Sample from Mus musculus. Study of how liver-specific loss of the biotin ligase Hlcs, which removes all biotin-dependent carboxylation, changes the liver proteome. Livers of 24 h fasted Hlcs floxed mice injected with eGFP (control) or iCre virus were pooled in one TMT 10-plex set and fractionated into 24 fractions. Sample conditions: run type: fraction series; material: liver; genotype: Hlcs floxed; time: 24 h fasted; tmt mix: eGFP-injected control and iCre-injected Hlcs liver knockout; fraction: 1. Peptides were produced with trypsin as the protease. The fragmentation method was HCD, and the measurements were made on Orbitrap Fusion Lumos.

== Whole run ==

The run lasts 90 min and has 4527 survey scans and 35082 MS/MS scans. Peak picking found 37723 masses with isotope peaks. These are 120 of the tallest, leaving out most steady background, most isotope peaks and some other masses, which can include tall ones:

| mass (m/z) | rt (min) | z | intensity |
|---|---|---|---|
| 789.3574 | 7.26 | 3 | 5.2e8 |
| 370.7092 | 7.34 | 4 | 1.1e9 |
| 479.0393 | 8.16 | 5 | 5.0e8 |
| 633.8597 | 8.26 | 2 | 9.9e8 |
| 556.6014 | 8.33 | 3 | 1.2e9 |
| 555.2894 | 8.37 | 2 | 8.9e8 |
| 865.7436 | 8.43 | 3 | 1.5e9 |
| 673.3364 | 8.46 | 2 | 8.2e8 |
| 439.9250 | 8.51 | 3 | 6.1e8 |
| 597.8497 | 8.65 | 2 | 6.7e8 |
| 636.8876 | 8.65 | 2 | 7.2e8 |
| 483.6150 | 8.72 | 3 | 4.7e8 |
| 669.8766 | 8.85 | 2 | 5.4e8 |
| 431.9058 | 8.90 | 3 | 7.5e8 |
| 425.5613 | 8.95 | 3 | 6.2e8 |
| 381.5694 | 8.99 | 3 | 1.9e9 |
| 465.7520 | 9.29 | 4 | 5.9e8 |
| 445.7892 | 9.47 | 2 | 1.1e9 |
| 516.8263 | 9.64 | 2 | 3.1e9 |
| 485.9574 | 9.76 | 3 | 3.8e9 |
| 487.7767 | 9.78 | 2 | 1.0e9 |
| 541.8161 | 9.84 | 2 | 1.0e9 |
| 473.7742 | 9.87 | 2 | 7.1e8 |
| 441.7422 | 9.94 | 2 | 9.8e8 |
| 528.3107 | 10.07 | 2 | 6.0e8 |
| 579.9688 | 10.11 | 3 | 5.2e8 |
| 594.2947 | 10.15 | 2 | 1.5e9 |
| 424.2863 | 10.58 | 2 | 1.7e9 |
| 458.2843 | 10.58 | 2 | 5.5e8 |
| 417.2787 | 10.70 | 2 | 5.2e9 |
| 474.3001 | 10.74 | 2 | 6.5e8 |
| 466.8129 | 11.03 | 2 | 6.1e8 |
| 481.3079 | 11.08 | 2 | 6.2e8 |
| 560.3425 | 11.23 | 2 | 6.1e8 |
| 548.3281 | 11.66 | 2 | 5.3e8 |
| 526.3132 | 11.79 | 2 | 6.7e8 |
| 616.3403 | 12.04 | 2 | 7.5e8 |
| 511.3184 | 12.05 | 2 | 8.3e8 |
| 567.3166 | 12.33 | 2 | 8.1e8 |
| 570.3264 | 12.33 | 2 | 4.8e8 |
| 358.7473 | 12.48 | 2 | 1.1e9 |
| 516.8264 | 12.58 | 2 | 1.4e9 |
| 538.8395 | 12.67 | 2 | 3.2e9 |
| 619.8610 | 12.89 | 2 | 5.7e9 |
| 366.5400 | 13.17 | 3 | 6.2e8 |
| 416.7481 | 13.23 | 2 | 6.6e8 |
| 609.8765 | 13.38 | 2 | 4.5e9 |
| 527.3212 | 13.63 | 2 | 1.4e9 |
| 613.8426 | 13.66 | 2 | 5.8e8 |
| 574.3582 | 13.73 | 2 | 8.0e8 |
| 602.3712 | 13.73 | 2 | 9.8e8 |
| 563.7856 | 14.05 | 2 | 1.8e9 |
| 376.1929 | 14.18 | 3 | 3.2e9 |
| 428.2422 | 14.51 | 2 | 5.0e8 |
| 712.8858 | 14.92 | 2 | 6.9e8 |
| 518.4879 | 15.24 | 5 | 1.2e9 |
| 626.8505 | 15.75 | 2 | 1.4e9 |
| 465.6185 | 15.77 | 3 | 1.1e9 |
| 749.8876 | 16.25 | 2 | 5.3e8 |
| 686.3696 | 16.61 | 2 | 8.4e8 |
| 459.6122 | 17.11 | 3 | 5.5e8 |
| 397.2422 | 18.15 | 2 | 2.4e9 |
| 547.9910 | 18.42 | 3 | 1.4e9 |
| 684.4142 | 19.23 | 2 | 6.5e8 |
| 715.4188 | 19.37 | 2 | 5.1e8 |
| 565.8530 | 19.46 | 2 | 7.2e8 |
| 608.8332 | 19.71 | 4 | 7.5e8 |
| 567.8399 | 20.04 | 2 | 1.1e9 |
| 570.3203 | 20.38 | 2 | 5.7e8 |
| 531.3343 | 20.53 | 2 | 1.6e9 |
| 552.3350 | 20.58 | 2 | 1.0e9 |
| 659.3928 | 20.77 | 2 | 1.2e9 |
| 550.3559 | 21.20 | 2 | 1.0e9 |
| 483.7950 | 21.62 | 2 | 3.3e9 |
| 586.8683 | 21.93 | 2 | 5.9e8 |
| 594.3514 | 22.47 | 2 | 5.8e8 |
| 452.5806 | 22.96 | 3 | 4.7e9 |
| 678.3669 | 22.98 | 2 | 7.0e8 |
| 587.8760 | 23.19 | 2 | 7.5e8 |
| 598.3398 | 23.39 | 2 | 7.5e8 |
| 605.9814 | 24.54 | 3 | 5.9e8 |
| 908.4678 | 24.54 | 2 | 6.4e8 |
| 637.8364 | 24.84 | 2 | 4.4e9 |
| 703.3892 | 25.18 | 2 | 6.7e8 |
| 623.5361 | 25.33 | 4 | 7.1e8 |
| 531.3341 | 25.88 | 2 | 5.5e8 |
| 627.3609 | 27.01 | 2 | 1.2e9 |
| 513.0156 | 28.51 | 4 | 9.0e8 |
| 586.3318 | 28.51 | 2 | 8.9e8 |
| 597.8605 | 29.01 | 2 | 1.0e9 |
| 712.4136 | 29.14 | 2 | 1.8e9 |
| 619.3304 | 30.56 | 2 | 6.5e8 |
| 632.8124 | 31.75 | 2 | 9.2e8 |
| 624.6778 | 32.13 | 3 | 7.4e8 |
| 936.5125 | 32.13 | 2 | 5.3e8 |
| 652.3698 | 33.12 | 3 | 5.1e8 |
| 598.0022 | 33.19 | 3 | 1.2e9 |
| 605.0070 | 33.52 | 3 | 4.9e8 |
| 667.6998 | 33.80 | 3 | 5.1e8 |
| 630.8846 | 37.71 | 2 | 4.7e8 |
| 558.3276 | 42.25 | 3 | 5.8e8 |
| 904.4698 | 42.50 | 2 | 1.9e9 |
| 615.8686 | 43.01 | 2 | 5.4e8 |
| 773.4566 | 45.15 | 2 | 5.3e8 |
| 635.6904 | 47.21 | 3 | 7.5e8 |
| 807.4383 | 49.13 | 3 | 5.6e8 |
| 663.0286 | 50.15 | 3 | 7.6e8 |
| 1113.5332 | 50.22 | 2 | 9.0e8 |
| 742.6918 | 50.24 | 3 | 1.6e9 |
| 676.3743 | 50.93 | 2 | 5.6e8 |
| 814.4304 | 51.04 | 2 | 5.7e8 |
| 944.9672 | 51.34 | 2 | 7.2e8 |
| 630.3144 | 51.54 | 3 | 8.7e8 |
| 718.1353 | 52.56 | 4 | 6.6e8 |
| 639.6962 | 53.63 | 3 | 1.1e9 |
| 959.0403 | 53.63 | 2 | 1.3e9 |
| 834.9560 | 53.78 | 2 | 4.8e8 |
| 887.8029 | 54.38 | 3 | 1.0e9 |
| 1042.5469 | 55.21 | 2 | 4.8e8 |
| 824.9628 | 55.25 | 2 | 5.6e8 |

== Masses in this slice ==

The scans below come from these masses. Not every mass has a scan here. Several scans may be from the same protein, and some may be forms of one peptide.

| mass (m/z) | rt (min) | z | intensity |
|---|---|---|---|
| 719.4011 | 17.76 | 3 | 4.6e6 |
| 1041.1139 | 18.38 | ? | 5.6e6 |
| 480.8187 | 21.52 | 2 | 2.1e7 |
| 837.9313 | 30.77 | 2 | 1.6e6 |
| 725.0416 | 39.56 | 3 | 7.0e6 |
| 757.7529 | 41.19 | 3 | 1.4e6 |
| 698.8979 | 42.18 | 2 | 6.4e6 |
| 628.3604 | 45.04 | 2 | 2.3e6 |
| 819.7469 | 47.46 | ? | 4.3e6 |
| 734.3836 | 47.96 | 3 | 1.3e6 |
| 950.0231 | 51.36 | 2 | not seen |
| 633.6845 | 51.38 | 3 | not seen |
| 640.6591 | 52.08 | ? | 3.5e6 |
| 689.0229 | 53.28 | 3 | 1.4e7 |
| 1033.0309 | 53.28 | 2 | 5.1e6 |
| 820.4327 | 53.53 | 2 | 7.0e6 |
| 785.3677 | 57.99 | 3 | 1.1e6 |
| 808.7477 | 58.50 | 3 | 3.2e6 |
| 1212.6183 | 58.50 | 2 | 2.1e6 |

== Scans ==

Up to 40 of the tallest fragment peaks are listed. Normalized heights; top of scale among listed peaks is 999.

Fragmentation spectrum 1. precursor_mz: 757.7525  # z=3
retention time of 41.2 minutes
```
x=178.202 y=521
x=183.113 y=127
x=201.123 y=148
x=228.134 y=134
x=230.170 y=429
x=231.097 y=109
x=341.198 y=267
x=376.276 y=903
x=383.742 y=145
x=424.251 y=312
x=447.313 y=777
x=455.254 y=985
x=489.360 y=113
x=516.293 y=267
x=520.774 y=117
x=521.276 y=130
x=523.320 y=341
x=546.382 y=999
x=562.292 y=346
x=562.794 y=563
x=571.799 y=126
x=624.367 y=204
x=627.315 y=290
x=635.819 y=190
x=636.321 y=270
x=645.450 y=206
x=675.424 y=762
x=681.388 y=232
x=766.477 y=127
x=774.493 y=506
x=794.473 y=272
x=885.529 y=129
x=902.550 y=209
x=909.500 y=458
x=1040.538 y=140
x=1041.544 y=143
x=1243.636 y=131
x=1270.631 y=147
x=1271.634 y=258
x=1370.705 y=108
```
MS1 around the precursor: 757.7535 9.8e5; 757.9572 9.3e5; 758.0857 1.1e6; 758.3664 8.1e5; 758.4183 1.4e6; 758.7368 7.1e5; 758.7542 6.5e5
Peak annotations:
546.382	y_3
455.254	b_7²⁺
376.276	y_1
447.313	y_2
675.424	y_4
774.493	y_5
909.500	b_7
230.170	whole tag
562.292	b_9-H2O²⁺
523.320	b_3
424.251	b_2
794.473	b_6
636.321	b_10²⁺ isotope
341.198	b_5²⁺
681.388	b_5
902.550	y_6
624.367	b_4
635.819	b_10²⁺
201.123	VT internal
1270.631	b_10
1041.544	b_8 isotope
1040.538	b_8
228.134	VQ internal
521.276	b_8²⁺ isotope
885.529	y_6-NH3
766.477	a_6
183.113	VT-H2O internal
520.774	b_8²⁺
231.097	TE internal
First choice: (+229.16)-GHVTGIDMTEVQVEVAK(+229.16)
Assignment confidence: 0.99
Runners-up: nothing close
From: Arsenite methyltransferase (As3mt, Q91WU5)

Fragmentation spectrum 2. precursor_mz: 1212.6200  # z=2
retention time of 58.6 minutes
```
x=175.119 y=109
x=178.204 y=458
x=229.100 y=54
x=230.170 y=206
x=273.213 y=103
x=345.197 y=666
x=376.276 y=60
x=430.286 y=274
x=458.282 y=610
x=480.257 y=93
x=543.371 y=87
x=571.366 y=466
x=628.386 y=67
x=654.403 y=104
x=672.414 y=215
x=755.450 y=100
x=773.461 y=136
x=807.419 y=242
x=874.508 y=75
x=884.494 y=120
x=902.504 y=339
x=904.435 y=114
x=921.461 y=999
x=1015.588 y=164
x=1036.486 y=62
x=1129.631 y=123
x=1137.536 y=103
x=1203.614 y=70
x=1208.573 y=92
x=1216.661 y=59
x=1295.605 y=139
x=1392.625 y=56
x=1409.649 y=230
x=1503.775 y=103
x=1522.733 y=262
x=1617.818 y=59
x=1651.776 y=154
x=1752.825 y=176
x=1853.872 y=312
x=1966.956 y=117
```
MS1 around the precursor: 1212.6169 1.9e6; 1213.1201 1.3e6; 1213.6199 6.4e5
Peak annotations:
921.461	y_8
345.197	b_1
458.282	b_2
571.366	b_3
902.504	b_6
1853.872	y_17
430.286	a_2
1522.733	y_14
807.419	y_7
1409.649	y_13
672.414	b_4
230.170	whole tag
1752.825	y_16
1015.588	b_7
1651.776	y_15
1295.605	y_12
773.461	b_5
1129.631	b_8
884.494	b_6-H2O
1966.956	y_18
904.435	y_8-NH3
175.119	y_1
654.403	b_4-H2O
1137.536	y_10
1503.775	b_12
755.450	b_5-H2O
480.257	y_4
1208.573	y_11
543.371	a_3
874.508	a_6
1203.614	parent-H2O²⁺
1036.486	y_9
1617.818	b_13
1216.661	b_9
1392.625	y_13-NH3
229.100	PM internal
First choice: (+229.16)-DIITTELNSATDNPMVFASR
Assignment confidence: 0.99
Runners-up: nothing close
From: Histidine ammonia-lyase (Hal, P35492)

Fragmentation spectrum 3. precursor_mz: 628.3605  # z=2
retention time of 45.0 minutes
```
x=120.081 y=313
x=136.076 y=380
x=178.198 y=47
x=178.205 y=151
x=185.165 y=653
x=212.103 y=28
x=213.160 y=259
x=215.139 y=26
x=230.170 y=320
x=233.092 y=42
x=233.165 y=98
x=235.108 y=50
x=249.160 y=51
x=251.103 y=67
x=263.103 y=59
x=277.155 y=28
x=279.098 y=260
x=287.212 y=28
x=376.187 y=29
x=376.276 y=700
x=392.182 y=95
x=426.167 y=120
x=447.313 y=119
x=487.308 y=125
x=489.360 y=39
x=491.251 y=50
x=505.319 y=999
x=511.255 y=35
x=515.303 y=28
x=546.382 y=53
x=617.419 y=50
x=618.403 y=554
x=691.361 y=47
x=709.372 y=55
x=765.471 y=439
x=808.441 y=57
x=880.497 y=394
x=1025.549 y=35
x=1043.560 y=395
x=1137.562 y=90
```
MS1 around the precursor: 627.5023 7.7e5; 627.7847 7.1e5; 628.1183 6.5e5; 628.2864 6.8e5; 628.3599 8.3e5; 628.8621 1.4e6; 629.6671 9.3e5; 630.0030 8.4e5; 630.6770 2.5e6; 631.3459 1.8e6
Peak annotations:
505.319	y_2
376.276	y_1
185.165	a_2
618.403	y_3
765.471	y_4
1043.560	y_6
880.497	y_5
136.076	immonium Y
230.170	whole tag
120.081	immonium F
279.098	YD internal
213.160	b_2
487.308	y_2-H2O
426.167	YDF internal
392.182	IYD internal
251.103	YD-CO internal
263.103	DF internal
249.160	IY-CO internal
491.251	b_4
235.108	DF-CO internal
1025.549	y_6-H2O
376.187	DFI internal
277.155	IY internal
First choice: VIYDFIEK(+229.16)
Assignment confidence: 0.99
Runners-up: nothing close
From: Actin nucleation-promoting factor WASL (Wasl, Q91YD9)

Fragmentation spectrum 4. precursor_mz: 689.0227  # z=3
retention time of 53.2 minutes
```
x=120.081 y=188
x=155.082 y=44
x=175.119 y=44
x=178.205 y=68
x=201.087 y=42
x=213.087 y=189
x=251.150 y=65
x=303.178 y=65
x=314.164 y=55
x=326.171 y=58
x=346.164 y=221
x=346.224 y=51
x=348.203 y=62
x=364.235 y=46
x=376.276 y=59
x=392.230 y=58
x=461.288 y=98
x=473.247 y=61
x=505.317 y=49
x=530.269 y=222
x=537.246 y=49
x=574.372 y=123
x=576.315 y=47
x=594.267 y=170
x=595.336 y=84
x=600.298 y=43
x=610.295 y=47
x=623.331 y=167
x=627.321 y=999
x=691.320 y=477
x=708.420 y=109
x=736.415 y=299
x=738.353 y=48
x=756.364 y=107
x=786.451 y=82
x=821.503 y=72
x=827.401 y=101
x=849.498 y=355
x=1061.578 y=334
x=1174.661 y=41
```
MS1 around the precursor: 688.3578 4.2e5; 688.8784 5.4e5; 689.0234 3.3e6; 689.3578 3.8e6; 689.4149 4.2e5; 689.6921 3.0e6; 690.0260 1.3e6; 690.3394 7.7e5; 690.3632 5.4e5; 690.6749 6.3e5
Peak annotations:
627.321	y_7-CH4SO
691.320	y_7
849.498	b_8
1061.578	b_10
736.415	b_7
530.269	y_6-CH4SO
346.164	y_7²⁺
213.087	PD internal
120.081	immonium F
594.267	y_6
623.331	b_6
574.372	PIHLL internal
708.420	a_7
756.364	y_8-CH4SO
827.401	y_9-CH4SO
461.288	PIHL internal
595.336	a_6
821.503	a_8
303.178	y_3
251.150	IH internal
348.203	PIH internal
473.247	y_5-CH4SO
326.171	LPD internal
314.164	y_7-CH4SO²⁺
537.246	y_5
364.235	IHL internal
155.082	PG internal
175.119	y_1
201.087	AE internal
1174.661	b_11
First choice: AGFPIHLLPDIAEPGSM(+15.99)AGR
Assignment confidence: 0.99
Runners-up: nothing close
From: Sedoheptulokinase (Shpk, Q9D5J6)

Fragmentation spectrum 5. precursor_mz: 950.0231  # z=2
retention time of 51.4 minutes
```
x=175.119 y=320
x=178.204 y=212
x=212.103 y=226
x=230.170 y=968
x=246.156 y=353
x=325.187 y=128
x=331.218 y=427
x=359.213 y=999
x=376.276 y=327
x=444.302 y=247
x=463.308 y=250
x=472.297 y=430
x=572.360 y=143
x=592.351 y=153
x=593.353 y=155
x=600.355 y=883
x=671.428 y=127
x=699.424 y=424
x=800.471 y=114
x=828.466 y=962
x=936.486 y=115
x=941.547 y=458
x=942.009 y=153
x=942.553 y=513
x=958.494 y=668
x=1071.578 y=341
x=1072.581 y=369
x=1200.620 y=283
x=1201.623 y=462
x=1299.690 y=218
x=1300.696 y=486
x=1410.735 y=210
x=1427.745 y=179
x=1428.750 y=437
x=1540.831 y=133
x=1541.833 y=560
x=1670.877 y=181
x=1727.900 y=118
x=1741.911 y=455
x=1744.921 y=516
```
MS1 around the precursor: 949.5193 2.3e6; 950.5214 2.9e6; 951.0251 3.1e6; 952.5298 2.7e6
Peak annotations:
359.213	b_1
230.170	whole tag
828.466	b_5
600.355	b_3
958.494	y_9
942.553	b_6 isotope
941.547	b_6
472.297	b_2
331.218	a_1
699.424	b_4
1072.581	y_10 isotope
246.156	y_2
1071.578	y_10
175.119	y_1
1200.620	y_11
444.302	a_2
212.103	PN internal
1299.690	y_12
1427.745	y_13
572.360	a_3
1540.831	y_14
325.187	LPN internal
671.428	a_4
800.471	a_5
First choice: (+229.16)-EIQVELPNLSATEAR
Assignment confidence: 0.99
Runners-up: nothing close
From: Ethanolamine-phosphate phospho-lyase (Etnppl, Q8BWU8)

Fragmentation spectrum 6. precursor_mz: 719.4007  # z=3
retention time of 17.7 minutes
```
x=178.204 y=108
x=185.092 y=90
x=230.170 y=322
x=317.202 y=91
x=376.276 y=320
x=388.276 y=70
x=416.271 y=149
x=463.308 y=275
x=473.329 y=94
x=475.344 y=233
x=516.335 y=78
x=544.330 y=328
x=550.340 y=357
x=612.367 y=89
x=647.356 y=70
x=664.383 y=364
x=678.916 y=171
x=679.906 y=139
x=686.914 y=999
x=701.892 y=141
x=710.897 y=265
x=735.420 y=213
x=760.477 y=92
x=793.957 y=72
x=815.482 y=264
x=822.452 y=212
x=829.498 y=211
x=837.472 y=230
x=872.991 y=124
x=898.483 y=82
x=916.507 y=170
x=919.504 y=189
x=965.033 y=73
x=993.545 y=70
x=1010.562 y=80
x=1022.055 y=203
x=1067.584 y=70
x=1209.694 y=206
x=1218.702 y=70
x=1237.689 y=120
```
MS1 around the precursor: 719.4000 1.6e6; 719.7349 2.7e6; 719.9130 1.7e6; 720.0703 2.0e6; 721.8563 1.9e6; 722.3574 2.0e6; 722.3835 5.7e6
Peak annotations:
664.383	y_4
550.340	y_3
230.170	whole tag
376.276	y_1
463.308	y_2
837.472	y_14²⁺
735.420	y_5
822.452	y_6
1209.694	a_13
1022.055	y_19²⁺
919.504	y_7
916.507	y_16²⁺
872.991	y_15²⁺
1237.689	b_13
185.092	PS internal
965.033	y_17²⁺
793.957	y_13²⁺
647.356	y_4-NH3
993.545	y_18²⁺
First choice: LGGPSASLRPLTSPSANSSK(+229.16)
Assignment confidence: 0.99
Runners-up: nothing close
From: Tether containing UBX domain for GLUT4 (Aspscr1, Q8VBT9)

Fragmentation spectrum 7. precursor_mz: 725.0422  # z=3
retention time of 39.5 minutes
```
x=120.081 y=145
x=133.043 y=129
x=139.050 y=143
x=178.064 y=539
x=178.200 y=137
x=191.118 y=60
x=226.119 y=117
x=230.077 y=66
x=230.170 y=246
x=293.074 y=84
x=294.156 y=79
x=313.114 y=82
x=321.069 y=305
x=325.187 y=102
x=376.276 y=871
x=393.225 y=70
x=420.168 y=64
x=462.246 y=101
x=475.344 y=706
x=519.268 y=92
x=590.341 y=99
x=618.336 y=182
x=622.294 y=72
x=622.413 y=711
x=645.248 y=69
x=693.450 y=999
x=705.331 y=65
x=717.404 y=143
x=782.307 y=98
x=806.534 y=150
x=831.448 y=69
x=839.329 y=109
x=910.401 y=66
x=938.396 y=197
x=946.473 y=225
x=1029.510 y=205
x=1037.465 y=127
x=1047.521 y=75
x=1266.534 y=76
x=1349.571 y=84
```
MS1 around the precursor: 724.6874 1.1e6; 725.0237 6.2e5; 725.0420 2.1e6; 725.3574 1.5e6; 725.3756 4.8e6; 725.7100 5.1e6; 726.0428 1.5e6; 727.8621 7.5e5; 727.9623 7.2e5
Peak annotations:
693.450	y_4
376.276	y_1
622.413	y_3
475.344	y_2
321.069	b_2
230.170	whole tag
938.396	b_8
618.336	PQVHGV internal
806.534	y_5
120.081	immonium F
133.043	a_1
1037.465	b_9
226.119	PQ internal
839.329	b_7
325.187	PQV internal
462.246	PQVH internal
782.307	b_6
519.268	PQVHG internal
1349.571	b_12-H2O
293.074	a_2
294.156	VHG internal
1266.534	b_11
393.225	VHGV internal
645.248	b_5
910.401	a_8
230.077	ND internal
420.168	b_7²⁺
First choice: C(+57.02)C(+57.02)PQVHGVVNDTIAFVK(+229.16)
Assignment confidence: 0.99
Runners-up: nothing close
From: Histidine ammonia-lyase (Hal, P35492)

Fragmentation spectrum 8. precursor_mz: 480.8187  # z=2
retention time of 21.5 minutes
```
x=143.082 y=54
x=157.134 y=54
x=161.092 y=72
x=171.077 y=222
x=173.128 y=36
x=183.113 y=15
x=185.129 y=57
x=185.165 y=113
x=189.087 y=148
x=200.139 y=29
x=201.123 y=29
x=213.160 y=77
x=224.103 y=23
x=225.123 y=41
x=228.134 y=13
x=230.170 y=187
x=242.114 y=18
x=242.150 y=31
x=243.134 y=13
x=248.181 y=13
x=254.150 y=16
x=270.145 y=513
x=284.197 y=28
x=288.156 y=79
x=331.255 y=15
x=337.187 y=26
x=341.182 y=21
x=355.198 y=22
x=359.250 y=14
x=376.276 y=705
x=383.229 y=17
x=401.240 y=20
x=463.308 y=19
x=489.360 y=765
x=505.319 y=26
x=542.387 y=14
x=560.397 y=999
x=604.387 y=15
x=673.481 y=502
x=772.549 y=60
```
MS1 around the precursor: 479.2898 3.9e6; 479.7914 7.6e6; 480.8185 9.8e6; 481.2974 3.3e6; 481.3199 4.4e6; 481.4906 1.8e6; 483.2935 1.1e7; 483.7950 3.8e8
Peak annotations:
560.397	y_3
489.360	y_2
376.276	y_1
270.145	b_3-H2O
673.481	y_4
171.077	b_2-H2O
230.170	whole tag
189.087	b_2
185.165	VL-CO internal
288.156	b_3
213.160	VL internal
161.092	a_2
772.549	y_5
185.129	LA internal
157.134	LA-CO internal
173.128	TV-CO internal
201.123	TV internal
284.197	VLA internal
401.240	b_4
383.229	b_4-H2O
183.113	TV-H2O internal
359.250	y_1-NH3
542.387	y_3-H2O
First choice: STVLALK(+229.16)
Assignment confidence: 0.99
Runners-up: nothing close
From: L-xylulose reductase (Dcxr, Q91X52)

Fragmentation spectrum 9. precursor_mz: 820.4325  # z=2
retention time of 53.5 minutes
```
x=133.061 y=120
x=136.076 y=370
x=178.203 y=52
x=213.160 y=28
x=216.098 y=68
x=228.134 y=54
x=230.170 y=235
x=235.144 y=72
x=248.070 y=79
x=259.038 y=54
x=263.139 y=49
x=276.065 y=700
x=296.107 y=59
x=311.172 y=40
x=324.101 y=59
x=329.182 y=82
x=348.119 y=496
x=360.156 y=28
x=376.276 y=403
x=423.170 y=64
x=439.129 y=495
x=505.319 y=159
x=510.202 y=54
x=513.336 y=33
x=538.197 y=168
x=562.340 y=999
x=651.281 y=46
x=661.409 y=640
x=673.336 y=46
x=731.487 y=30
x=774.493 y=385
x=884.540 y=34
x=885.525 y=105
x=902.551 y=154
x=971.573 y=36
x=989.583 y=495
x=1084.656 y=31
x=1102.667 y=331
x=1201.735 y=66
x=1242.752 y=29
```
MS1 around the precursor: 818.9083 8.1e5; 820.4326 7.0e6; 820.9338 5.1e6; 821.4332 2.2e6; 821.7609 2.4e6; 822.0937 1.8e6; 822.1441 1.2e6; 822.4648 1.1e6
Peak annotations:
562.340	y_3
276.065	b_2
661.409	y_4
439.129	b_3
989.583	y_7
376.276	y_1
774.493	y_5
136.076	immonium Y
1102.667	y_8
230.170	whole tag
538.197	b_4
505.319	y_2
902.551	y_6
885.525	y_6-NH3
329.182	LSQ internal
248.070	a_2
235.144	YV-CO internal
216.098	SQ internal
1201.735	y_9
423.170	C(+57.02)YV internal
296.107	C(+57.02)Y-CO internal
324.101	C(+57.02)Y internal
510.202	a_4
263.139	YV internal
651.281	b_5
311.172	LSQ-H2O internal
971.573	y_7-H2O
884.540	y_6-H2O
1084.656	y_8-H2O
213.160	VL internal
First choice: DC(+57.02)YVLSQLVGEK(+229.16)
Assignment confidence: 0.99
Runners-up: nothing close
From: Arsenite methyltransferase (As3mt, Q91WU5)

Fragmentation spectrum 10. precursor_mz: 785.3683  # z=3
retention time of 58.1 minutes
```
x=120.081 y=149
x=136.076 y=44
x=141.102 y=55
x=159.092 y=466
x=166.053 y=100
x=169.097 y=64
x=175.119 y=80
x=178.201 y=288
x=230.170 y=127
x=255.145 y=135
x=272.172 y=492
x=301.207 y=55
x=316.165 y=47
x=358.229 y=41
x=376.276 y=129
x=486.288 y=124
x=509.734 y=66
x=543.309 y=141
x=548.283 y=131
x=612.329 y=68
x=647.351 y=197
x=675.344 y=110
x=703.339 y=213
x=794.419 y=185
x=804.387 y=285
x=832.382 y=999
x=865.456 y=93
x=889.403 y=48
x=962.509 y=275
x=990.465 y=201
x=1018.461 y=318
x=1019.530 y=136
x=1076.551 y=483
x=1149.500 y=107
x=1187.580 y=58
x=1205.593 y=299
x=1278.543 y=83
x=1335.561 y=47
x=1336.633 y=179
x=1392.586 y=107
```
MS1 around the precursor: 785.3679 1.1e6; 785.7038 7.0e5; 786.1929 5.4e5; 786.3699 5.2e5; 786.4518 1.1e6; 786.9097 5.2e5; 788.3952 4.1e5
Peak annotations:
832.382	b_6
272.172	y_2
1076.551	y_10
159.092	immonium W
1018.461	b_7
1205.593	y_11
804.387	a_6
962.509	y_8
703.339	b_5
990.465	a_7
647.351	y_5
794.419	y_6
1336.633	y_12
120.081	immonium F
543.309	b_4
1019.530	y_9
255.145	y_2-NH3
548.283	y_4
230.170	whole tag
486.288	b_3
675.344	a_5
1392.586	b_11
1149.500	b_8
865.456	y_7
1278.543	b_9
175.119	y_1
169.097	PA internal
1187.580	y_11-H2O
141.102	PA-CO internal
301.207	b_1
1335.561	b_10
316.165	PAF internal
358.229	b_2
First choice: (+229.16)-AGQGC(+57.02)EWMEGGPAFVFEPR
Assignment confidence: 0.99
Runners-up: nothing close
From: Sedoheptulokinase (Shpk, Q9D5J6)

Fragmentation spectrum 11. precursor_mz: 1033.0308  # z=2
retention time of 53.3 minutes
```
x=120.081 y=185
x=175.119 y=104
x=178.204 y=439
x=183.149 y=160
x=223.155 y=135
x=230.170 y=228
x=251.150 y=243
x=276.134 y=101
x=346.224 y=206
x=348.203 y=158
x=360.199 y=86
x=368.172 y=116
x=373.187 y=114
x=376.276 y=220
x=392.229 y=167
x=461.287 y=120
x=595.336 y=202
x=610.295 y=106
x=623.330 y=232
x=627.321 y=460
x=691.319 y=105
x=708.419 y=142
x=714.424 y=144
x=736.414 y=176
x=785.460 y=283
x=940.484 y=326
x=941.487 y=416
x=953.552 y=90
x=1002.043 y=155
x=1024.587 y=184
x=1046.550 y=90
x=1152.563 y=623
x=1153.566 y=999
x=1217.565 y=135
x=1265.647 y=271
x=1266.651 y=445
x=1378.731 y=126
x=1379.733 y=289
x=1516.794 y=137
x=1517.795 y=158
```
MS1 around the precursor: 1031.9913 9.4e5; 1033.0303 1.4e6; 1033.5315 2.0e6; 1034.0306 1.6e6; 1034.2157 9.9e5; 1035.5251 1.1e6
Same neutral mass as scan 4, in a different charge state and at about the same time. The peaks in common include scan 4's b_6, b_7, y_1 and y_7.
Peak annotations:
1152.563	y_12-CH4SO
627.321	y_7-CH4SO
940.484	y_10-CH4SO
1265.647	y_13-CH4SO
623.330	b_6
595.336	a_6
120.081	immonium F
736.414	b_7
708.419	a_7
1378.731	y_14-CH4SO
373.187	b_4
691.319	y_7
175.119	y_1
276.134	b_3
First choice: AGFPIHLLPDIAEPGSM(+15.99)AGR
Assignment confidence: 0.55
Runners-up: AGFPIHLLPDIAEP(+15.99)GSMAGR - 0.15
From: Sedoheptulokinase (Shpk, Q9D5J6), if the peptide is right

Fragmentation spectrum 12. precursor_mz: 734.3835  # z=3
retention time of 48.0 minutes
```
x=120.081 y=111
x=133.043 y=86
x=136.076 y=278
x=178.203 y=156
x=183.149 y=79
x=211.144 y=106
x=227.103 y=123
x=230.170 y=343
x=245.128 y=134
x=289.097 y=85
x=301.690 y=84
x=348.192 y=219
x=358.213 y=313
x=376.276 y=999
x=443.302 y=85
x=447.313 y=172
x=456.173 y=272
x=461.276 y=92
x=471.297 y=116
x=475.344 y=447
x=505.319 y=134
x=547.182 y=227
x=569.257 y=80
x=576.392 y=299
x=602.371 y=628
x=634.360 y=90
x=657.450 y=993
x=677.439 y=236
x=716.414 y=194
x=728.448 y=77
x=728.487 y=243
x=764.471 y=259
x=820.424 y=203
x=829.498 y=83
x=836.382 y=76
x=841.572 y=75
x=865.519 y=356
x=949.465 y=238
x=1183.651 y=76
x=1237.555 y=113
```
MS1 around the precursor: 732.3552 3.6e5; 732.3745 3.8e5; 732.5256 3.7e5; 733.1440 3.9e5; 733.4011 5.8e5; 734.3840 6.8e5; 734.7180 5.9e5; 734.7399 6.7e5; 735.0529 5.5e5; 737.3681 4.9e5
Peak annotations:
376.276	y_1
475.344	y_2
865.519	y_6
230.170	whole tag
358.213	b_3
576.392	y_3
136.076	immonium Y
764.471	y_5
949.465	b_8
677.439	y_4
547.182	EEC(+57.02)Q internal
820.424	b_7
245.128	PF internal
471.297	b_4
1237.555	b_10
120.081	immonium F
211.144	b_2
634.360	b_5
133.043	immonium C(cam)
289.097	C(+57.02)Q internal
443.302	a_4
183.149	a_2
First choice: LPFIYGEEC(+57.02)QVTSTTVK(+229.16)
Assignment confidence: 0.99
Runners-up: nothing close
From: NADPH-dependent 3-keto-steroid reductase Hsd3b5 (Hsd3b5, Q61694)

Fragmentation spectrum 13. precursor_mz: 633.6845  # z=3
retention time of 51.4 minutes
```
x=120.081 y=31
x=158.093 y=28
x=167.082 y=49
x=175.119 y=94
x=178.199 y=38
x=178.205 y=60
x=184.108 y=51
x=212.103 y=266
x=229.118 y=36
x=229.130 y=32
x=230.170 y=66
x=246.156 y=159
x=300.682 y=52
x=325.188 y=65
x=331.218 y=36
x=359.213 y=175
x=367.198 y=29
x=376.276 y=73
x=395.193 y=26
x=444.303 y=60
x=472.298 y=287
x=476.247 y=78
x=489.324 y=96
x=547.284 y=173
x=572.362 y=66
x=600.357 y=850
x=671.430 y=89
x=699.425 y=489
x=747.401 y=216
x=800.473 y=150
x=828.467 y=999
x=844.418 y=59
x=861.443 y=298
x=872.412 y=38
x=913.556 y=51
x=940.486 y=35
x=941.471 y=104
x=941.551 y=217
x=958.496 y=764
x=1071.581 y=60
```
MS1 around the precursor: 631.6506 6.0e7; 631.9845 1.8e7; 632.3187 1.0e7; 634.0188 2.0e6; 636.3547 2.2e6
The same neutral mass as scan 5, in a different charge state and at about the same time. Recurring here: that scan's b_3, b_4, b_5, b_6, y_1, y_2, y_9 and y_10.
Peak annotations:
828.467	b_5
600.357	b_3
958.496	y_9
699.425	b_4
861.443	y_8
472.298	b_2
212.103	PN internal
941.551	b_6
747.401	y_7
359.213	b_1
547.284	y_5
246.156	y_2
800.473	a_5
941.471	y_9-NH3
175.119	y_1
671.430	a_4
476.247	y_4
230.170	whole tag
572.362	a_3
325.188	LPN internal
444.303	a_2
1071.581	y_10
844.418	y_8-NH3
913.556	a_6
184.108	PN-CO internal
229.118	VE internal
331.218	a_1
940.486	y_9-H2O
229.130	y_2-NH3
158.093	y_1-NH3
First choice: (+229.16)-EIQVELPNLSATEAR
Assignment confidence: 0.99
Runners-up: nothing close
From: Ethanolamine-phosphate phospho-lyase (Etnppl, Q8BWU8)

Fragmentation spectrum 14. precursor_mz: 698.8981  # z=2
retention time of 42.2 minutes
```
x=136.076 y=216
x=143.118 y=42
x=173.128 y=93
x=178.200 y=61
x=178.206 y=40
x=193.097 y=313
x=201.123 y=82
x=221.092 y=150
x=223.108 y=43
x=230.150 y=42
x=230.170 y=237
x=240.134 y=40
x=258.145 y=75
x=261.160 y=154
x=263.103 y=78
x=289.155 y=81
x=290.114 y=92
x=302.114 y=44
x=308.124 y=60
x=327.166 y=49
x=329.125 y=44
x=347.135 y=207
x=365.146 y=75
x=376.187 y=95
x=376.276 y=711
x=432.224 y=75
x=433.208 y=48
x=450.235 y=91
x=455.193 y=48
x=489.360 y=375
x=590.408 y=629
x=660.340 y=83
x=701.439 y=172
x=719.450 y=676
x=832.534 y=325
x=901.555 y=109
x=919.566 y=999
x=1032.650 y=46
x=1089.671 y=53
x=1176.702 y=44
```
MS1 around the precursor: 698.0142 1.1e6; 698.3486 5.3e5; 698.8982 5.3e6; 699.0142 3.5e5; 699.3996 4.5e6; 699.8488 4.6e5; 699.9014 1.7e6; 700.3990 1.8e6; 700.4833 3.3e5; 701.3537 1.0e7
Peak annotations:
919.566	y_6
376.276	y_1
719.450	y_4
590.408	y_3
489.360	y_2
832.534	y_5
193.097	a_2
230.170	whole tag
136.076	immonium Y
347.135	b_4-H2O
701.439	y_4-H2O
221.092	b_2
901.555	y_6-H2O
173.128	IS-CO internal
290.114	b_3-H2O
660.340	b_7-H2O
201.123	IS internal
258.145	SGI internal
365.146	b_4
308.124	b_3
1089.671	y_8
1032.650	y_7
1176.702	y_9
240.134	SGI-H2O internal
First choice: GYSGISLETLK(+229.16)
Assignment confidence: 0.99
Runners-up: nothing close
From: Histidine ammonia-lyase (Hal, P35492)

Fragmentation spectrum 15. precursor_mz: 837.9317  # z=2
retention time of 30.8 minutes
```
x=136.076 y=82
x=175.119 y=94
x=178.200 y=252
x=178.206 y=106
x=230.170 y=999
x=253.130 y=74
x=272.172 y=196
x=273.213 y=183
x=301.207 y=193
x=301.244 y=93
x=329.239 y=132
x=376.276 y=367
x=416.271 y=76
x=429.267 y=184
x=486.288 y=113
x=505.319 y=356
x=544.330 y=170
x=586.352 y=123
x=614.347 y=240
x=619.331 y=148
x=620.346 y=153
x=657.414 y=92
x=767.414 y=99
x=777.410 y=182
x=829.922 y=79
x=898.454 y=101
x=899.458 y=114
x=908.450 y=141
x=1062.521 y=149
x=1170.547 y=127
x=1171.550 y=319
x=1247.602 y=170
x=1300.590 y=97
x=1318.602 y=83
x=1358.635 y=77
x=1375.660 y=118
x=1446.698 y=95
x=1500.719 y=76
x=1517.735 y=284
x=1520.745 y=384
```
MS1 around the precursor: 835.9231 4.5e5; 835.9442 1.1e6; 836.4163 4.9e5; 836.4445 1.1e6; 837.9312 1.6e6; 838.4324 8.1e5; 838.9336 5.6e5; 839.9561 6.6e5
Peak annotations:
230.170	whole tag
376.276	y_1
505.319	y_2
614.347	b_4
301.207	b_1
429.267	b_2
273.213	a_1
777.410	b_5
620.346	y_3
908.450	b_6
1170.547	b_8
586.352	a_4
899.458	y_5 isotope
486.288	b_3
898.454	y_5
767.414	y_4
136.076	immonium Y
First choice: (+229.16)-AQGQYMFDEK(+229.16)
Assignment confidence: 0.99
Runners-up: nothing close
From: Ethanolamine-phosphate phospho-lyase (Etnppl, Q8BWU8)

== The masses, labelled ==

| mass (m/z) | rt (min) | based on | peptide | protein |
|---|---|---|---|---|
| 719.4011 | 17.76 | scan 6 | LGGPSASLRPLTSPSANSSK(+229.16) | Aspscr1 |
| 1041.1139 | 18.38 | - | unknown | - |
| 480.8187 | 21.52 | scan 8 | STVLALK(+229.16) | Dcxr |
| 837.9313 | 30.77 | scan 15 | (+229.16)-AQGQYMFDEK(+229.16) | Etnppl |
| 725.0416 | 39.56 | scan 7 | C(+57.02)C(+57.02)PQVHGVVNDTIAFVK(+229.16) | Hal |
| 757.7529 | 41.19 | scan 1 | (+229.16)-GHVTGIDMTEVQVEVAK(+229.16) | As3mt |
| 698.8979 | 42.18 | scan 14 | GYSGISLETLK(+229.16) | Hal |
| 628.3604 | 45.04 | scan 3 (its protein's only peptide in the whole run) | VIYDFIEK(+229.16) | Wasl (rests on one peptide) |
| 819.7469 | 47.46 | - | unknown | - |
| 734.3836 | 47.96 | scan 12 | LPFIYGEEC(+57.02)QVTSTTVK(+229.16) | Hsd3b5 |
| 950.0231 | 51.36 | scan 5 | (+229.16)-EIQVELPNLSATEAR | Etnppl |
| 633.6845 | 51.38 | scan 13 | (+229.16)-EIQVELPNLSATEAR | Etnppl |
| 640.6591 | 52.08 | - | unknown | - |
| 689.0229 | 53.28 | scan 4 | AGFPIHLLPDIAEPGSM(+15.99)AGR | Shpk |
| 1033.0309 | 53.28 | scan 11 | AGFPIHLLPDIAEPGSM(+15.99)AGR (uncertain) | Shpk, if the peptide is right |
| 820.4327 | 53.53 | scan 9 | DC(+57.02)YVLSQLVGEK(+229.16) | As3mt |
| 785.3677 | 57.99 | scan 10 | (+229.16)-AGQGC(+57.02)EWMEGGPAFVFEPR | Shpk |
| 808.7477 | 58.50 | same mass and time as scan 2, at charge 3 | (+229.16)-DIITTELNSATDNPMVFASR | Hal |
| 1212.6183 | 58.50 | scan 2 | (+229.16)-DIITTELNSATDNPMVFASR | Hal |

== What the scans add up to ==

- Scans 1 and 9: 2 peptides of Arsenite methyltransferase (As3mt, Q91WU5). These scans cover residues 85-113 of its 376 residues.
- Scans 2, 7 and 14: 3 peptides of Histidine ammonia-lyase (Hal, P35492). These scans cover residues 221-231 and 399-435 of its 657 residues.
- Scans 4 and 10: 2 peptides of Sedoheptulokinase (Shpk, Q9D5J6). These scans cover residues 99-117 and 218-237 of its 476 residues. Scan 11 may belong here too.
- Scans 5, 13 and 15: 2 peptides of Ethanolamine-phosphate phospho-lyase (Etnppl, Q8BWU8). These scans cover residues 36-45 and 461-475 of its 499 residues.